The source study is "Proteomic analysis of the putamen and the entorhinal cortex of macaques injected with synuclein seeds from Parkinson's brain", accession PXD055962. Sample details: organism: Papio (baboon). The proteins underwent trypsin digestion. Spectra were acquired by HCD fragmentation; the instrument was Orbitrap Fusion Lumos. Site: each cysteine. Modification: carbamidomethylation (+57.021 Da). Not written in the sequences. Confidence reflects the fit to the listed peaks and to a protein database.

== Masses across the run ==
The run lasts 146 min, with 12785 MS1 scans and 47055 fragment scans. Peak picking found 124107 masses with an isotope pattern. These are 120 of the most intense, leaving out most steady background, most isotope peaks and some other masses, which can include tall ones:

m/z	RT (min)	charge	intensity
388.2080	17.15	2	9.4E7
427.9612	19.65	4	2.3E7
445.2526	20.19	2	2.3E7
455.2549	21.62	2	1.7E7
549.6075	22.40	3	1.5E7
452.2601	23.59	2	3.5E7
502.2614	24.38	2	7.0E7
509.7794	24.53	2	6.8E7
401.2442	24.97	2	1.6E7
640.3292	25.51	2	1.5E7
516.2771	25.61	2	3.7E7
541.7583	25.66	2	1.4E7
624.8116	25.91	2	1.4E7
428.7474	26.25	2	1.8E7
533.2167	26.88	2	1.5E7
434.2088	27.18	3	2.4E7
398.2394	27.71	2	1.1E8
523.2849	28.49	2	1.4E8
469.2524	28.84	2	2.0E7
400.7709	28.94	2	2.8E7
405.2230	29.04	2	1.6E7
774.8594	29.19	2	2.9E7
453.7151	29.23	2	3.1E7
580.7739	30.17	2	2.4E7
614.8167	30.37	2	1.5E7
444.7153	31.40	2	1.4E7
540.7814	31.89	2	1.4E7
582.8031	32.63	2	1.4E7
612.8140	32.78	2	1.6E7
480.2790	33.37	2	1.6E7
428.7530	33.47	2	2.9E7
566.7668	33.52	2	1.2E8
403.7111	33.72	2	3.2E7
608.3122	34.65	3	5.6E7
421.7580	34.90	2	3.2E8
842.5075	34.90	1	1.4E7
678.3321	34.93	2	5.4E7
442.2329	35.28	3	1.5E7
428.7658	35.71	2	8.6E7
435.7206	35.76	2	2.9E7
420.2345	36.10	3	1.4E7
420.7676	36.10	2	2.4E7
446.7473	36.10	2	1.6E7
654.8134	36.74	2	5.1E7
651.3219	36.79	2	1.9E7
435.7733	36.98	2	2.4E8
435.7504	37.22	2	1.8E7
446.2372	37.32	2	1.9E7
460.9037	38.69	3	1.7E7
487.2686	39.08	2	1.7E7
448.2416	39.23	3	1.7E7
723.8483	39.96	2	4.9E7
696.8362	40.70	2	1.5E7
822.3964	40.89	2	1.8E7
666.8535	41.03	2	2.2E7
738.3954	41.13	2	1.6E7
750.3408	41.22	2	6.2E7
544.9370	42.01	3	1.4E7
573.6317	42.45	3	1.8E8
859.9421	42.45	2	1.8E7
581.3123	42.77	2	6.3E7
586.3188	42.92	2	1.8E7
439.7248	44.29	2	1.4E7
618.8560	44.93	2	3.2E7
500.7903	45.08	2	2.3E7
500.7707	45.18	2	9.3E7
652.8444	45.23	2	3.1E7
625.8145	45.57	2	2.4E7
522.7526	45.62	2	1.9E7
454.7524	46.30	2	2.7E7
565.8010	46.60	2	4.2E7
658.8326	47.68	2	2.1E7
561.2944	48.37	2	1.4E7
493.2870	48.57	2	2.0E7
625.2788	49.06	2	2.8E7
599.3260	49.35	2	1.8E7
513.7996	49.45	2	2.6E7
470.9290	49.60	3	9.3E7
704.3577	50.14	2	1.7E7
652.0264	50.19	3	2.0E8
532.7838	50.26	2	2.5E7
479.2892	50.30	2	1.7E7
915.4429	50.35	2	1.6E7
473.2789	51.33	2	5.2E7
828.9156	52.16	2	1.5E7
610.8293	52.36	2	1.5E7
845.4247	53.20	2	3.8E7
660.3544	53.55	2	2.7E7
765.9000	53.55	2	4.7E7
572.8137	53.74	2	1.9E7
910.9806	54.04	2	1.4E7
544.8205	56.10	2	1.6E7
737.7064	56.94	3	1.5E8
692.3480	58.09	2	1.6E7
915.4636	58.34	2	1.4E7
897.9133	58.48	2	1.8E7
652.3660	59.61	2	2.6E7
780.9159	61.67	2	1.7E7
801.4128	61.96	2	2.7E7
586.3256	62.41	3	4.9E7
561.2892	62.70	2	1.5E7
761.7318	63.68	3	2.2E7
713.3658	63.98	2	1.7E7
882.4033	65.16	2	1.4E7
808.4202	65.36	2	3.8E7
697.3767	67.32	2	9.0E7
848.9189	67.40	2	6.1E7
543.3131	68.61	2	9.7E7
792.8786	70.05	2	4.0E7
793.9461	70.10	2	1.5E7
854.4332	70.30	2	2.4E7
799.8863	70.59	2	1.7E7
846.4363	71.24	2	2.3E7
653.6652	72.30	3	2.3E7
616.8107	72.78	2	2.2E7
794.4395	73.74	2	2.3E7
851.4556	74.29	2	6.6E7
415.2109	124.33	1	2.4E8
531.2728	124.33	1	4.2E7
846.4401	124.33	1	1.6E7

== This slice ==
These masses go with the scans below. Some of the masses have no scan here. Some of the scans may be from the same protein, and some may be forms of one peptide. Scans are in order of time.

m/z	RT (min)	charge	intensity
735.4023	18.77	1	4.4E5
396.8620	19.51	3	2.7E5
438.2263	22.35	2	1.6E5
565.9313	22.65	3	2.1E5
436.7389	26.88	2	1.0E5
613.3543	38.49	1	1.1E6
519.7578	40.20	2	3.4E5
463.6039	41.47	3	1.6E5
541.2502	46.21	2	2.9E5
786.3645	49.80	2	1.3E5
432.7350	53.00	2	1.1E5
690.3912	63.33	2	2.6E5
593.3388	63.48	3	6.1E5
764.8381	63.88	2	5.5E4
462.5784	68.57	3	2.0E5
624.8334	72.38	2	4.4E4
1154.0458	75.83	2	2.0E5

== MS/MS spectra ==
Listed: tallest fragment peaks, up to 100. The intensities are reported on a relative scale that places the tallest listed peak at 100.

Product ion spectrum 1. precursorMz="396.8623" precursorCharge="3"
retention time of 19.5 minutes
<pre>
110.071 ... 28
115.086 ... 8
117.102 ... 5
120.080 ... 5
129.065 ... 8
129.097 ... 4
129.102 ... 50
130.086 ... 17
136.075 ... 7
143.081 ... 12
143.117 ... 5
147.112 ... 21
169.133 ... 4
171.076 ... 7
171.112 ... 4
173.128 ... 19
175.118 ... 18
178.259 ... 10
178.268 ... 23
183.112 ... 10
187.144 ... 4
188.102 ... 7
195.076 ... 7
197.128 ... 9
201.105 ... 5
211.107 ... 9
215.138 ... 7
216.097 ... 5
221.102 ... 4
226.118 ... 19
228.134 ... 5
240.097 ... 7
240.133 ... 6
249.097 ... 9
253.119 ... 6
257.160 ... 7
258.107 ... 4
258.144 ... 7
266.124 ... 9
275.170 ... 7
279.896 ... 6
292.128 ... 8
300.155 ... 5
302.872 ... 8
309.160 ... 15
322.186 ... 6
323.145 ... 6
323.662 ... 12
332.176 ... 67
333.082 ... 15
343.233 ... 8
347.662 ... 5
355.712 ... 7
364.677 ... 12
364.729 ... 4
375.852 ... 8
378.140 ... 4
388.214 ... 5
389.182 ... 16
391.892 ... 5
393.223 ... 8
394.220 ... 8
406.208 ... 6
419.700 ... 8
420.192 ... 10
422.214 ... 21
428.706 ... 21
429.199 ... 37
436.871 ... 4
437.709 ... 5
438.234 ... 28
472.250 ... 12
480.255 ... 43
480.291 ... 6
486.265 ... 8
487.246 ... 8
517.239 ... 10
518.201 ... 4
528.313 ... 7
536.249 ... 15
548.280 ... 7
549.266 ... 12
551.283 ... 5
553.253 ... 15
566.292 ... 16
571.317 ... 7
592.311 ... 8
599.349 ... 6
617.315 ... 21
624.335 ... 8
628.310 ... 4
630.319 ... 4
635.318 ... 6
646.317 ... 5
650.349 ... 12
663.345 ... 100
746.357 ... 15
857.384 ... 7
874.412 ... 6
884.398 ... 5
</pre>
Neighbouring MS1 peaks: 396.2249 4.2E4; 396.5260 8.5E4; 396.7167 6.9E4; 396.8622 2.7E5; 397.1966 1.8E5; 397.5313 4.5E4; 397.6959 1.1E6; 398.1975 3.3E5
Match: NTVQEHSAFR
Certainty: 0.99
Lower-ranked matches: none
From: Glutamate receptor (GRIA3, A0A2I3LKW6, Papio anubis)
Peak labels:
mz,ion
480.26,y4
429.20,y7-17^2
110.07,immonium H
617.32,y5
428.71,y7-18^2
175.12,y1
746.36,y6
309.16,y5^2
364.68,y6-18^2
393.22,y3
487.25,y8^2
188.10,a2
857.38,y7-17
874.41,y7
322.19,y2
300.16,y5-18^2
437.71,y7^2
120.08,immonium F
216.10,b2

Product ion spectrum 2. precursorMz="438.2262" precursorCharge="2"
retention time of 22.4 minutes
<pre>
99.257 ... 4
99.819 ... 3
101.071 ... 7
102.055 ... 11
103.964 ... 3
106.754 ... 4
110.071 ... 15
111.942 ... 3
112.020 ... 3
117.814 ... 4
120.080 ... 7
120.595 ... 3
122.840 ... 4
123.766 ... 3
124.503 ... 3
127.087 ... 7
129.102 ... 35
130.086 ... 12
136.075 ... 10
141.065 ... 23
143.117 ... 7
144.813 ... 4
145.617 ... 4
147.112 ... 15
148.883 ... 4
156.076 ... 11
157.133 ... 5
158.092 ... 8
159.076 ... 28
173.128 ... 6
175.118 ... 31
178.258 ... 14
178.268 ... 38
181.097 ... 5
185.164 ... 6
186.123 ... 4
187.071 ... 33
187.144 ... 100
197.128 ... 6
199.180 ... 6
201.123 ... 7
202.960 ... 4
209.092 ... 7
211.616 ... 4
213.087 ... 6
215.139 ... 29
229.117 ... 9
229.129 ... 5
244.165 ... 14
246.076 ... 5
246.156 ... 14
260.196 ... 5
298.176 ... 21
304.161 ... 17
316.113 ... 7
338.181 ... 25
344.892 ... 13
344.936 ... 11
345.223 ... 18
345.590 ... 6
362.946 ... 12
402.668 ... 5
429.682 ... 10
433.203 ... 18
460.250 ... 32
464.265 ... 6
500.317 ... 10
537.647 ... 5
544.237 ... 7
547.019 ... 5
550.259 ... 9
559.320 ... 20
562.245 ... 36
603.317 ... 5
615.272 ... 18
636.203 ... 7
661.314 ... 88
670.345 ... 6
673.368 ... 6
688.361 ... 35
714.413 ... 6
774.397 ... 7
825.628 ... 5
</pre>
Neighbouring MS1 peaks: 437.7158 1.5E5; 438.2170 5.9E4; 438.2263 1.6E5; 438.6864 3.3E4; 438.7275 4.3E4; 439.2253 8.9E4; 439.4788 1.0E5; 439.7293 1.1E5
Match: TLVEEER
Certainty: 0.99
Lower-ranked matches: none
From: SRC kinase signaling inhibitor 1 (SRCIN1, A0A096P567, Papio anubis)
Peak labels:
mz,ion
187.14,a2
661.31,y5
562.25,y4
175.12,y1
215.14,b2
433.20,y3
304.16,y2
102.06,immonium E
158.09,y1-17
774.40,y6
544.24,y4-18
197.13,b2-18
Looks chimeric with: GEEVDVAR (2+, m/z 437.72): b2 187.07, y2 246.16, b3 316.11, y3 345.22, y4 460.25, y5 559.32, y6 688.36

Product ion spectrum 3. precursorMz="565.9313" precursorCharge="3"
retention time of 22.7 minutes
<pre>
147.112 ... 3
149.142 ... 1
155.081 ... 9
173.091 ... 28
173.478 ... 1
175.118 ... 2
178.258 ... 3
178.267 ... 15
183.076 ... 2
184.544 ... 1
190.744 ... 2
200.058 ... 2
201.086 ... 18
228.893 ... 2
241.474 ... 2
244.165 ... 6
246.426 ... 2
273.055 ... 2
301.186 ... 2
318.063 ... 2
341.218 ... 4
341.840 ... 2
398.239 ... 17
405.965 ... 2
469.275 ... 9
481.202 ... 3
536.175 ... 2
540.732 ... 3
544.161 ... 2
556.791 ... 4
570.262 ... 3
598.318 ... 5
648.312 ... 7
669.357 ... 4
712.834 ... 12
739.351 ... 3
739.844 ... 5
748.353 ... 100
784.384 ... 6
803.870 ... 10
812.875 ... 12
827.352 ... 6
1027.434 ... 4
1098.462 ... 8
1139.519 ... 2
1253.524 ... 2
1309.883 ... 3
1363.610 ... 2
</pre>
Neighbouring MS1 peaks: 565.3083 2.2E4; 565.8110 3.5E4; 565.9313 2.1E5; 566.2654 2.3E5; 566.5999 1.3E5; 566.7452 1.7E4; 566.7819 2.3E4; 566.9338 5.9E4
Match: AEAERPEEDAEAPGPK
Certainty: 0.99
Lower-ranked matches: none
From: A-kinase anchoring protein 12 (AKAP12, A0A2I3LMR5, Papio anubis)
Peak labels:
mz,ion
748.35,y14^2
173.09,a2
201.09,b2
398.24,y4
712.83,y13^2
812.88,y15^2
803.87,y15-18^2
155.08,internal PG
469.28,y5
1098.46,b10
648.31,y12^2
244.17,y2
784.38,y8
739.84,y14-17^2
598.32,y6
1027.43,b9
669.36,y7
147.11,y1
540.73,b10-18^2
570.26,y11^2
739.35,y14-18^2
301.19,y3
1139.52,y11
183.08,b2-18

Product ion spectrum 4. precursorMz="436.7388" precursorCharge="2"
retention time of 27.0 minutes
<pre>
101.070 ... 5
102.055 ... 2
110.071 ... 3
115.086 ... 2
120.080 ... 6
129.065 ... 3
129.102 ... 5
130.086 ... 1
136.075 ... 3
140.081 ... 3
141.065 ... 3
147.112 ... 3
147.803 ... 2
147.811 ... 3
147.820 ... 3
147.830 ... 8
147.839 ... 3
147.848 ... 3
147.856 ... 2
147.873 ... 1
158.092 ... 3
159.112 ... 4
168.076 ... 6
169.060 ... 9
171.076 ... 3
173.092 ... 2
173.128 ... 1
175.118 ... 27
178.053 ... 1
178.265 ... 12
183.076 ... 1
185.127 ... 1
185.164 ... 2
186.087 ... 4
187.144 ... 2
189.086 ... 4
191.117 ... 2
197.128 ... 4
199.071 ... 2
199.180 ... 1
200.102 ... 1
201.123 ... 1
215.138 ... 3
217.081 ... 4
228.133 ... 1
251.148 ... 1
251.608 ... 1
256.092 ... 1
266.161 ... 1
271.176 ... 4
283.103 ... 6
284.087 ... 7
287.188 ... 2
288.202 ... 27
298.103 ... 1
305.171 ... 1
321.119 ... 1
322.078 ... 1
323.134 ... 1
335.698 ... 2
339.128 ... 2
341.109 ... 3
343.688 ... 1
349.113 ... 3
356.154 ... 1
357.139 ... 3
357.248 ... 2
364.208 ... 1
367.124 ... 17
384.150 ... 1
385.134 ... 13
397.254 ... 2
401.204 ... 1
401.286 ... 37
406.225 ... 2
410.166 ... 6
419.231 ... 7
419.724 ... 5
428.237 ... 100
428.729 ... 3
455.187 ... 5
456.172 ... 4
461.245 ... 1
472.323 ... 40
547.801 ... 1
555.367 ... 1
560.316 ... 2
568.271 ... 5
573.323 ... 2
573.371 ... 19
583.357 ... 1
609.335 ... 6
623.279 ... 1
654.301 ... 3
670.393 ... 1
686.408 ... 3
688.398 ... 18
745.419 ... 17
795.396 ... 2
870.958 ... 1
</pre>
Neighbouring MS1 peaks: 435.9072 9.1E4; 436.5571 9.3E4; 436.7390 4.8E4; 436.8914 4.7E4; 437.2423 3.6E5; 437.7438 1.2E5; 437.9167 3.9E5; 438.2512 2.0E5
Match: no peptide assigned

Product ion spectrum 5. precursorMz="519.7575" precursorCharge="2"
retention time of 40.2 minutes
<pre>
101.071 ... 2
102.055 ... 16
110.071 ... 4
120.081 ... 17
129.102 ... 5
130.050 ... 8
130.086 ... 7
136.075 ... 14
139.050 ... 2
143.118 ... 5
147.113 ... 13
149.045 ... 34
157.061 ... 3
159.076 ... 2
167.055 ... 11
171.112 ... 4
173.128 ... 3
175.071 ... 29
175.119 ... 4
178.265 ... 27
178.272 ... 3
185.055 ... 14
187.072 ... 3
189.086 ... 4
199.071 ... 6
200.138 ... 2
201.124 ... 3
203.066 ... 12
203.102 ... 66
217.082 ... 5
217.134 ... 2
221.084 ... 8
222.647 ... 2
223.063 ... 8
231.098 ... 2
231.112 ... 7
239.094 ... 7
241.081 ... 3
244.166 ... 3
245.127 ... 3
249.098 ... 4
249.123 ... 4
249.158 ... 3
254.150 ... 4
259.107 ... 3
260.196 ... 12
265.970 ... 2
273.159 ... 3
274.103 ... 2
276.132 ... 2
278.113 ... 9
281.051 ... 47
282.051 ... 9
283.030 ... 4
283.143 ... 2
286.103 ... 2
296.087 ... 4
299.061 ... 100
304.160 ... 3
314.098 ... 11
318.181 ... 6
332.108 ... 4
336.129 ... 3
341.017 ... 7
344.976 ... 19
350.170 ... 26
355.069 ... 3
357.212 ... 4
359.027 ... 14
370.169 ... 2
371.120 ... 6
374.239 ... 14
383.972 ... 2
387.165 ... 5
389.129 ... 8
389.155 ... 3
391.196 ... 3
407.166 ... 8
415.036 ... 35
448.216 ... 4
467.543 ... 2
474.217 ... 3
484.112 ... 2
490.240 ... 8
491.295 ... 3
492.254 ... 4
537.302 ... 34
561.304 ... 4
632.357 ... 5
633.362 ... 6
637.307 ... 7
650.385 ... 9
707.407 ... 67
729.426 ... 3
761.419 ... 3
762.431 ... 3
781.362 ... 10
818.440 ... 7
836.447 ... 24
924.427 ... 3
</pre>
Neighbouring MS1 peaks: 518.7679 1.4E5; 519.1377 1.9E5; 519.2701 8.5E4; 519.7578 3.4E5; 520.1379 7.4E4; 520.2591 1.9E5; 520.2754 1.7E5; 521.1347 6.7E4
Match: DSEGIYNLK
Certainty: 0.99
Lower-ranked matches: none
From: Carboxymethylenebutenolidase homolog (CMBL, A0A096MSN0, Papio anubis)
Peak labels:
mz,ion
707.41,y6
537.30,y4
175.07,a2
836.45,y7
102.06,immonium E
136.08,immonium Y
374.24,y3
185.06,b2-18
147.11,y1
260.20,y2
203.07,b2
314.10,b3-18
650.39,y5
389.13,b4
818.44,y7-18
130.09,y1-17
633.36,y5-17
371.12,b4-18
129.10,y1-18
332.11,b3
357.21,y3-17
448.22,internal GIYN
391.20,internal IYN
274.10,internal SEG

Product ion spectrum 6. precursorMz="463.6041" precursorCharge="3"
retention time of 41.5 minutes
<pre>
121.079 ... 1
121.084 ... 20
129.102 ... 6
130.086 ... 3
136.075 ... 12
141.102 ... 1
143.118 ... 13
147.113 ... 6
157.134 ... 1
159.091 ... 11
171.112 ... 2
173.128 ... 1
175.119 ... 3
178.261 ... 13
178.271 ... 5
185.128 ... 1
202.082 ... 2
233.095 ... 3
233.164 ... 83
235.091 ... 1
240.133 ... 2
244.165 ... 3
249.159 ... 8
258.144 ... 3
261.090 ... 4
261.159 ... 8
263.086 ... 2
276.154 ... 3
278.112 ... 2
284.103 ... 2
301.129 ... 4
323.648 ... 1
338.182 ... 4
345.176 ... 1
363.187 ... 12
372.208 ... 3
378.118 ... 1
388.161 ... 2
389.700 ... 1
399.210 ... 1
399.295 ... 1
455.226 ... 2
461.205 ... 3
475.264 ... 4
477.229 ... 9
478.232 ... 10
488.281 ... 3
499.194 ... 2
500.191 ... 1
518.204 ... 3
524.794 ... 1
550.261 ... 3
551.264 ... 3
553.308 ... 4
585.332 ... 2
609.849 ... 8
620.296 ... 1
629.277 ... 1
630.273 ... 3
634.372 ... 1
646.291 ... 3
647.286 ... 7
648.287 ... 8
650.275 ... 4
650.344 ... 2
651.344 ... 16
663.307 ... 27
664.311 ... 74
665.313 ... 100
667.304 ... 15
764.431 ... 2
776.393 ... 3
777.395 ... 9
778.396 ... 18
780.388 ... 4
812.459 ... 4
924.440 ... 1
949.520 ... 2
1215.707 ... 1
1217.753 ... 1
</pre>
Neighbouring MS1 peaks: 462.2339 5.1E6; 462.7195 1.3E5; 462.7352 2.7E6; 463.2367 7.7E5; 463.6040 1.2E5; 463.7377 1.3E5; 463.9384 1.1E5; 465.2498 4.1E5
Match: AVLGVHNLLNNPK
Certainty: 0.90
Lower-ranked matches: none
From: Tropomodulin 2 (TMOD2, A0A096NM39, Papio anubis)
Peak labels:
mz,ion
143.12,a2
609.85,y11^2
147.11,y1
129.10,y1-18
475.26,y8^2
553.31,y10^2
812.46,y7
244.17,y2
130.09,y1-17
455.23,y4-17
171.11,b2
585.33,y5
949.52,y8
524.79,y9^2

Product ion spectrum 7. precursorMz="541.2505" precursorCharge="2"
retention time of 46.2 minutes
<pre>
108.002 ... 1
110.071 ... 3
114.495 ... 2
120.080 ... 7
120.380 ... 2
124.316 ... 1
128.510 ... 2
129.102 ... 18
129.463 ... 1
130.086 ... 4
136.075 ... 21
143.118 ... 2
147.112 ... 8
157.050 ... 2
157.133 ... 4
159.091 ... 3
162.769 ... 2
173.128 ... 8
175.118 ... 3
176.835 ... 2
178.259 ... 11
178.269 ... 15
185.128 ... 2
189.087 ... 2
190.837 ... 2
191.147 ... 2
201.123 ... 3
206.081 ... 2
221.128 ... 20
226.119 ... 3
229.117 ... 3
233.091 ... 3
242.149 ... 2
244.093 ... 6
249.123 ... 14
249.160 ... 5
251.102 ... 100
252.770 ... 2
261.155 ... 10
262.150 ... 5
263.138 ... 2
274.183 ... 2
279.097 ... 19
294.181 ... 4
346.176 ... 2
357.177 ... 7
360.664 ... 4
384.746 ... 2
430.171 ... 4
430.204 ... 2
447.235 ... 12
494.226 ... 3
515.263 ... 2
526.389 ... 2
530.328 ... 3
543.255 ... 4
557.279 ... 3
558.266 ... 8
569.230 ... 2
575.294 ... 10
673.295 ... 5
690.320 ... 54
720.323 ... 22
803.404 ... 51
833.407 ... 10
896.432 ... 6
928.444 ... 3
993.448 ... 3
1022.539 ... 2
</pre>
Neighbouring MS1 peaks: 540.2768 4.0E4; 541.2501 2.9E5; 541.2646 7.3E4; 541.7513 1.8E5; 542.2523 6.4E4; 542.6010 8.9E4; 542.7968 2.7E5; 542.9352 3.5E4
Match: DYIDQWNK
Certainty: 0.99
Lower-ranked matches: none
From: Stress-activated protein kinase JNK (MAPK10, A0A2I3MB78, Papio anubis)
Peak labels:
mz,ion
251.10,a2
690.32,y5
803.40,y6
136.08,immonium Y
279.10,b2
129.10,y1-18
447.24,y3
261.16,y2
575.29,y4
558.27,y4-17
147.11,y1
357.18,internal IDQ
244.09,internal DQ
673.30,y5-17
430.17,internal DQW
130.09,y1-17
543.26,internal IDQW
201.12,internal ID-28
557.28,y4-18
159.09,immonium W
229.12,internal ID
430.20,y3-17

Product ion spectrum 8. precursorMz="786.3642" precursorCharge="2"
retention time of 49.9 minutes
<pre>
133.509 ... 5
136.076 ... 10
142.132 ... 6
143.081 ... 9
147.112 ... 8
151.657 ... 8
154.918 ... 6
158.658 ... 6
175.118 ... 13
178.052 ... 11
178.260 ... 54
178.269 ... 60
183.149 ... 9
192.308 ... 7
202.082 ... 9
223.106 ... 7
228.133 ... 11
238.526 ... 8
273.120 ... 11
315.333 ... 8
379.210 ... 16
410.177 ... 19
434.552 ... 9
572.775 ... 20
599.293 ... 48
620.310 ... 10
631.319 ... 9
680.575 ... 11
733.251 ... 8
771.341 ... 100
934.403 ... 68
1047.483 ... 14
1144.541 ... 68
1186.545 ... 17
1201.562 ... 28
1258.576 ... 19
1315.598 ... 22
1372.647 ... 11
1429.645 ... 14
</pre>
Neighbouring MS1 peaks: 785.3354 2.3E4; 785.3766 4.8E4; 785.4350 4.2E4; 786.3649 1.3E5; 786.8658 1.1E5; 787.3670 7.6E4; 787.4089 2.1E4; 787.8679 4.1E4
Match: AAGGGGGPLYGDGYGFR
Certainty: 0.99
Lower-ranked matches: none
From: SRC kinase signaling inhibitor 1 (SRCIN1, A0A096P567, Papio anubis)
Peak labels:
mz,ion
771.34,y7
1144.54,y10
934.40,y8
599.29,y5
1201.56,y11
1315.60,y13
572.78,y10^2
1258.58,y12
410.18,b7-18
379.21,y3
1429.65,y15
1047.48,y9
175.12,y1
620.31,b9-18
136.08,immonium Y
143.08,b2

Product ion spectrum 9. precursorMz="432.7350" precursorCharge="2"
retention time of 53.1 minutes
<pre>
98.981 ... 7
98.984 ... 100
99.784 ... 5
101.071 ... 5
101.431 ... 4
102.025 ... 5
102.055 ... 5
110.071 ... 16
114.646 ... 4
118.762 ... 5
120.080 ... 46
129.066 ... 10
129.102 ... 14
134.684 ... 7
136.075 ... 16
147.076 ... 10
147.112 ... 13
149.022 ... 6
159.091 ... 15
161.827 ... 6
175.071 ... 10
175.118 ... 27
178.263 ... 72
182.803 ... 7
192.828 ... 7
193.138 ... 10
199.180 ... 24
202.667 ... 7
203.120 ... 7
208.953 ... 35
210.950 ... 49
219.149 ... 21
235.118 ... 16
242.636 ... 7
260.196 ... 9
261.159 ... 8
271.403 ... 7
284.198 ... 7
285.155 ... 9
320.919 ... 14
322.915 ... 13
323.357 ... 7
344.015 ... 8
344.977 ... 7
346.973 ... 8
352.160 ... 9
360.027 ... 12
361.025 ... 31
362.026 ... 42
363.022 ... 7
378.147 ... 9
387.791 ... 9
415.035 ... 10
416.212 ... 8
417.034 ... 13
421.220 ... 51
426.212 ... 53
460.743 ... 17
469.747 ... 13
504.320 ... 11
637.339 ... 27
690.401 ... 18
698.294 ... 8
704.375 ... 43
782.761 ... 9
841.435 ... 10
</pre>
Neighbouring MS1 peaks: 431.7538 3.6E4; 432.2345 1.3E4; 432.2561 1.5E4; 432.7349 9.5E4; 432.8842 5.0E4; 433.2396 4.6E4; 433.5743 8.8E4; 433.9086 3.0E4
Match: SSWLMLK
Certainty: 0.40
Lower-ranked matches: none
From: Actin binding LIM protein family member 2 (ABLIM2, A0A2I3M5U4, Papio anubis), if the peptide is right
Peak labels:
mz,ion
690.40,y5
159.09,immonium W
129.10,y1-18
147.11,y1
504.32,y4
147.08,a2
175.07,b2
260.20,y2

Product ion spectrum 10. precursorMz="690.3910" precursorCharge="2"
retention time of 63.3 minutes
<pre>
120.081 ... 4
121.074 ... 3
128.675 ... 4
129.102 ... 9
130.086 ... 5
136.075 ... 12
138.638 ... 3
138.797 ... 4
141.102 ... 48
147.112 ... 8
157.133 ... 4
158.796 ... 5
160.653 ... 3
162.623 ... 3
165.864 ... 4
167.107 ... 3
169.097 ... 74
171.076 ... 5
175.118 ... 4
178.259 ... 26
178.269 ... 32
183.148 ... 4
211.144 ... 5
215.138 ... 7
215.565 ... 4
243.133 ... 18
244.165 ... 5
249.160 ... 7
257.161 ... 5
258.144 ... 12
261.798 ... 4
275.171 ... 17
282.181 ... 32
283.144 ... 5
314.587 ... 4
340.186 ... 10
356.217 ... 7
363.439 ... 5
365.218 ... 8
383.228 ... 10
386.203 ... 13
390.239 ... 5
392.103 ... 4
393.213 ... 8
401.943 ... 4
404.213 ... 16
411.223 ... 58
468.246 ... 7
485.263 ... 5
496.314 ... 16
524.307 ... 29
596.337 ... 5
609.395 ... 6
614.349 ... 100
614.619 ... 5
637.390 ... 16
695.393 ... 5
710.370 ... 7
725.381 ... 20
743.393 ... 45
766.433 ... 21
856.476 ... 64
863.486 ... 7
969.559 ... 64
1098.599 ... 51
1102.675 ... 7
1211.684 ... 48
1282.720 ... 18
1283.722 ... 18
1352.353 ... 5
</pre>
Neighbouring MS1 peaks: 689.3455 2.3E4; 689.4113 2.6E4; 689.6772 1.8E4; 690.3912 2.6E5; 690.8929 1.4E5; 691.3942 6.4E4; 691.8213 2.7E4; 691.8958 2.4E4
Match: PALELLEPIEQK
Certainty: 0.99
Lower-ranked matches: none
From: Rab GDP dissociation inhibitor (GDI2, A0A2I3MLM6, Papio anubis)
Peak labels:
mz,ion
614.35,y5
169.10,b2
856.48,y7
969.56,y8
411.22,b4
1098.60,y9
141.10,a2
1211.68,y10
743.39,y6
282.18,b3
524.31,b5
766.43,b7
725.38,y6-18
1283.72,y11+i
1282.72,y11
243.13,internal LE
275.17,y2
496.31,a5
404.21,y3
637.39,b6
386.20,y3-18
258.14,y2-17
340.19,internal LEP
383.23,a4
129.10,y1-18
147.11,y1
393.21,b4-18
215.14,internal LE-28
356.22,internal LEL
863.49,b8
468.25,internal PIEQ
609.40,a6
130.09,y1-17
211.14,internal PI
596.34,y5-18
257.16,y2-18
183.15,internal PI-28

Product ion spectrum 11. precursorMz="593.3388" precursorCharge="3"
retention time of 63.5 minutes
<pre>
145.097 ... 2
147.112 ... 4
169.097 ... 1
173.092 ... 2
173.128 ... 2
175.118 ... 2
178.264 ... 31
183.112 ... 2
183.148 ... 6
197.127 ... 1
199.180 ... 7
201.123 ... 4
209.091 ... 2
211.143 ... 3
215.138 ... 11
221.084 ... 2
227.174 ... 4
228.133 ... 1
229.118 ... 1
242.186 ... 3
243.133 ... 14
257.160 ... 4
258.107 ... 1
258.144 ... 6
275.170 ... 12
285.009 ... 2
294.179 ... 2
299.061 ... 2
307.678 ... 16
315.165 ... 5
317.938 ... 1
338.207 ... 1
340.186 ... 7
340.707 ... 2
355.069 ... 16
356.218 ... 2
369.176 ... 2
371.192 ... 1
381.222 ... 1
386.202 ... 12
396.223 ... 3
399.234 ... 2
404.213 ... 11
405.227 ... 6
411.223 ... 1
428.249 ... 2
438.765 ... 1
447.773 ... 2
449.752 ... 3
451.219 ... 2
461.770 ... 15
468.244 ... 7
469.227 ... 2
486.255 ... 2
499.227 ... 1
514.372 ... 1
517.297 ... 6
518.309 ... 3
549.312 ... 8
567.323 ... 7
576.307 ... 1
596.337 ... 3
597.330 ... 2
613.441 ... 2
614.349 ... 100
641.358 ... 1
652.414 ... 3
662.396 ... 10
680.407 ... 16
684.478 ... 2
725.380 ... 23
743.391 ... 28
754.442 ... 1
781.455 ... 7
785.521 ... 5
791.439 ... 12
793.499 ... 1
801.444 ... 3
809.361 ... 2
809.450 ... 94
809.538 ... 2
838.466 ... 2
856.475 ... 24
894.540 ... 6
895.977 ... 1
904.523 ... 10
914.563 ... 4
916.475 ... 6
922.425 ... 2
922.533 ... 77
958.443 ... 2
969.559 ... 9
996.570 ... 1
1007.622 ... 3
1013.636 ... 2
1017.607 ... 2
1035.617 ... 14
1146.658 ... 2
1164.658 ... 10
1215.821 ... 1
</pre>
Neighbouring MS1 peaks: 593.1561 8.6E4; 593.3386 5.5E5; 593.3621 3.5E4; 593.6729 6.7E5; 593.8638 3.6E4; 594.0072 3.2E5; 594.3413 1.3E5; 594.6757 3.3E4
Compared with scan 10, this peptide measures about 398.23 Da heavier. Shared peaks include that scan's y1, y2, y3, y5, y6, y7 and y8. Moved by the same mass: scan 10's b2 to 567.32 (b5 here), b3 to 680.41 (b6 here), b4 to 809.45 (b7 here), b5 to 922.53 (b8 here), b6 to 1035.62 (b9 here).
Match: EIRPALELLEPIEQK
Certainty: 0.99
Lower-ranked matches: none
From: Rab GDP dissociation inhibitor (GDI2, A0A2I3MLM6, Papio anubis)
Peak labels:
mz,ion
614.35,y5
809.45,b7
922.53,b8
743.39,y6
856.48,y7
725.38,y6-18
307.68,y5^2
680.41,b6
461.77,b8^2
1035.62,b9
243.13,b2
791.44,b7-18
275.17,y2
386.20,y3-18
404.21,y3
215.14,a2
904.52,b8-18
662.40,b6-18
1164.66,b10
969.56,y8
549.31,b5-18
340.19,internal LEP
199.18,internal LL-28
781.46,a7
468.24,internal PIEQ
567.32,b5
894.54,a8
517.30,y4
258.14,y2-17
183.15,internal PI-28
405.23,b7^2
227.17,internal LL
147.11,y1
257.16,y2-18
652.41,a6
1007.62,a9
596.34,y5-18
396.22,b7-18^2
518.31,b9^2
211.14,internal PI
1146.66,b10-18
399.23,b3
356.22,internal LEL
1017.61,b9-18
838.47,y7-18
340.71,b6^2
469.23,internal EPIE
258.11,internal EQ
338.21,internal LEL-18
381.22,b3-18
411.22,internal PALE
371.19,internal IEQ
169.10,internal PA
Looks chimeric with: TAVETAVLLLR (2+, m/z 593.36): b2 173.09, y1 175.12, y4 514.37, y5 613.44, y6 684.48, y7 785.52, y8 914.56, y9 1013.64

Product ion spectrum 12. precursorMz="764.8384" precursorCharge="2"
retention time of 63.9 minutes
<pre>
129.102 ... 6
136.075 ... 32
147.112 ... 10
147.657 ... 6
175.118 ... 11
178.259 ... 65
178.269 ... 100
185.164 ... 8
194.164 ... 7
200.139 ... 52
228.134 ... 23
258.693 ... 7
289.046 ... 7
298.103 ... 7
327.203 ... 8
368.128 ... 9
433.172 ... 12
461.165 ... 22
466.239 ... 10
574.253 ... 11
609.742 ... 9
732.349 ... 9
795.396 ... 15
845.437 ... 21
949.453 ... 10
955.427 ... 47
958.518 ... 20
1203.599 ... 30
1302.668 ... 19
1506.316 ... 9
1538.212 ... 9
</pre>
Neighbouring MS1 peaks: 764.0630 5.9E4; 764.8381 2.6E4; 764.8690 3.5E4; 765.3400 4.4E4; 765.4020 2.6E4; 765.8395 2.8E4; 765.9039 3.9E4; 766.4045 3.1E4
Match: [-17.0265]-QGEYICTLDYQR
Certainty: 0.99
Lower-ranked matches: none
From: Actin binding LIM protein family member 2 (ABLIM2, A0A2I3M5U4, Papio anubis)
Peak labels:
mz,ion
955.43,y7
136.08,immonium Y
461.17,b4
795.40,y6
433.17,a4
175.12,y1
574.25,b5
466.24,y3
298.10,b3

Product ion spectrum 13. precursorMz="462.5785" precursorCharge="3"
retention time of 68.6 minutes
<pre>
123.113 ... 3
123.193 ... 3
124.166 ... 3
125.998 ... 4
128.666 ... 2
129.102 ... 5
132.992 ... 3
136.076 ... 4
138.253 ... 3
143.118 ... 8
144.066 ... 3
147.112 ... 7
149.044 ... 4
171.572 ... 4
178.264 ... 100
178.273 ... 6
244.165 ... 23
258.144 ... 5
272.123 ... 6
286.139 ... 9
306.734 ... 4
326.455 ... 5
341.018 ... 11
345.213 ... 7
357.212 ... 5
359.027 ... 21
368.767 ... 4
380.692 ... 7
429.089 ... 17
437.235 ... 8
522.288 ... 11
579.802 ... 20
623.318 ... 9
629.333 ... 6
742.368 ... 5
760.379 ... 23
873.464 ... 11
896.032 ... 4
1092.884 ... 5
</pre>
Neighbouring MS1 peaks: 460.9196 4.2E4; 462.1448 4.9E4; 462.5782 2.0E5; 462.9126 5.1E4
Match: GAVDGILHMFTPK
Certainty: 0.99
Lower-ranked matches: none
From: Transporter (SLC6A17, A0A096N2L2, Papio anubis)
Peak labels:
mz,ion
244.17,y2
760.38,y6
579.80,y10^2
522.29,y9^2
873.46,y7
286.14,internal AVD
623.32,y5
437.24,y7^2
345.21,y3
380.69,y6^2
147.11,y1
629.33,y11^2
272.12,internal VDG
129.10,y1-18
742.37,y6-18

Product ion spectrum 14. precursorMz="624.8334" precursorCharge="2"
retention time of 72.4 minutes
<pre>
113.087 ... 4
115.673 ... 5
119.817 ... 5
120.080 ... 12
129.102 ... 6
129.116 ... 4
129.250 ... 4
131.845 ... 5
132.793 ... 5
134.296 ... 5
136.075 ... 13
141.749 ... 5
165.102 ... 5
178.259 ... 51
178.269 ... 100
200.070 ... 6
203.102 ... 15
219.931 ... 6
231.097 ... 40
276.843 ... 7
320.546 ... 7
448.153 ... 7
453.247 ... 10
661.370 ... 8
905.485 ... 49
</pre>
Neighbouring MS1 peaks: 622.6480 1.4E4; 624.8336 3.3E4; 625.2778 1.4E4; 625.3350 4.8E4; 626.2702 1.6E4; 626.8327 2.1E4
Match: TEIPFEFPLR
Certainty: 0.90
Lower-ranked matches: none
From: Vacuolar protein sorting-associated protein 26C (VPS26C, A0A8I5NNW6, Papio anubis)
Peak labels:
mz,ion
905.49,y7
231.10,b2
203.10,a2
120.08,immonium F
453.25,y7^2
661.37,y5

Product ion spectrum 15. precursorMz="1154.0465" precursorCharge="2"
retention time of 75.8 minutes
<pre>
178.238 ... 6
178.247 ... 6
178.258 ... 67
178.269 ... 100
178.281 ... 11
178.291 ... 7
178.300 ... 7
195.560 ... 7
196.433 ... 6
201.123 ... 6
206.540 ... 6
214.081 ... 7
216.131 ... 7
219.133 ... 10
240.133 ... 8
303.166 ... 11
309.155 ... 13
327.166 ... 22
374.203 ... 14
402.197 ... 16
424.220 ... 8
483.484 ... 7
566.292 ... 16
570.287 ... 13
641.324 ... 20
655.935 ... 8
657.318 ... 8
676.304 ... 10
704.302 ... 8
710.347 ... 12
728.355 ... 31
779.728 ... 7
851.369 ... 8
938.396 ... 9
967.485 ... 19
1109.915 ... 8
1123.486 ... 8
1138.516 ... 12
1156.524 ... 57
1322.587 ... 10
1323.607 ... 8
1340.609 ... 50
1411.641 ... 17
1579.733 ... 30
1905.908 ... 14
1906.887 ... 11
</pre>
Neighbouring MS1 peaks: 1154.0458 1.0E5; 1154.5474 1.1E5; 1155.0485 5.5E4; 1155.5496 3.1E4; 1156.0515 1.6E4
Match: SSGVAPAASPAAPSPGSSGGGGFFSSL
Certainty: 0.90
Lower-ranked matches: none
From: Synapsin-1 (SYN1, A0A096NAC9, Papio anubis)
Peak labels:
mz,ion
1156.52,y13
1340.61,y15
728.36,b9
1579.73,y18
327.17,internal PAAS
641.32,b8
967.49,b12
1411.64,y16
402.20,b5
374.20,a5
1905.91,y22
570.29,b7
710.35,b9-18
1138.52,y13-18
219.13,y2
1322.59,y15-18
424.22,internal PAASP
240.13,internal APA
657.32,y6
214.08,b3-18
201.12,y2-18

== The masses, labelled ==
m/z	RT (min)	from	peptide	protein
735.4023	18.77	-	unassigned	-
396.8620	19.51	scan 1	NTVQEHSAFR	GRIA3
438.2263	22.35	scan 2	TLVEEER	SRCIN1
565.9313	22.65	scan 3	AEAERPEEDAEAPGPK	AKAP12
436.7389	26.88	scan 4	unassigned	-
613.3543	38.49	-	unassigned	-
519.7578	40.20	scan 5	DSEGIYNLK	CMBL
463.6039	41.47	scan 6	AVLGVHNLLNNPK	TMOD2
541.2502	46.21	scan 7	DYIDQWNK	MAPK10
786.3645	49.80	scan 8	AAGGGGGPLYGDGYGFR	SRCIN1
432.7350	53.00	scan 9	SSWLMLK (only a guess)	ABLIM2, if the peptide is right
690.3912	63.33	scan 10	PALELLEPIEQK	GDI2
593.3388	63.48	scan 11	EIRPALELLEPIEQK	GDI2
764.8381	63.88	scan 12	[-17.0265]-QGEYICTLDYQR	ABLIM2
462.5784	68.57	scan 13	GAVDGILHMFTPK	SLC6A17
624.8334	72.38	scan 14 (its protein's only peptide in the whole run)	TEIPFEFPLR	VPS26C (rests on one peptide)
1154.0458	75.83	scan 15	SSGVAPAASPAAPSPGSSGGGGFFSSL	SYN1

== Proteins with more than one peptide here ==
- Scans 2 and 8: 2 peptides of SRC kinase signaling inhibitor 1 (SRCIN1, A0A096P567, Papio anubis). These scans cover residues 488-504 and 748-754 of its 1218 residues.
- Scans 10 and 11: 2 peptides of Rab GDP dissociation inhibitor (GDI2, A0A2I3MLM6, Papio anubis). These scans cover residues 365-379 of its 445 residues.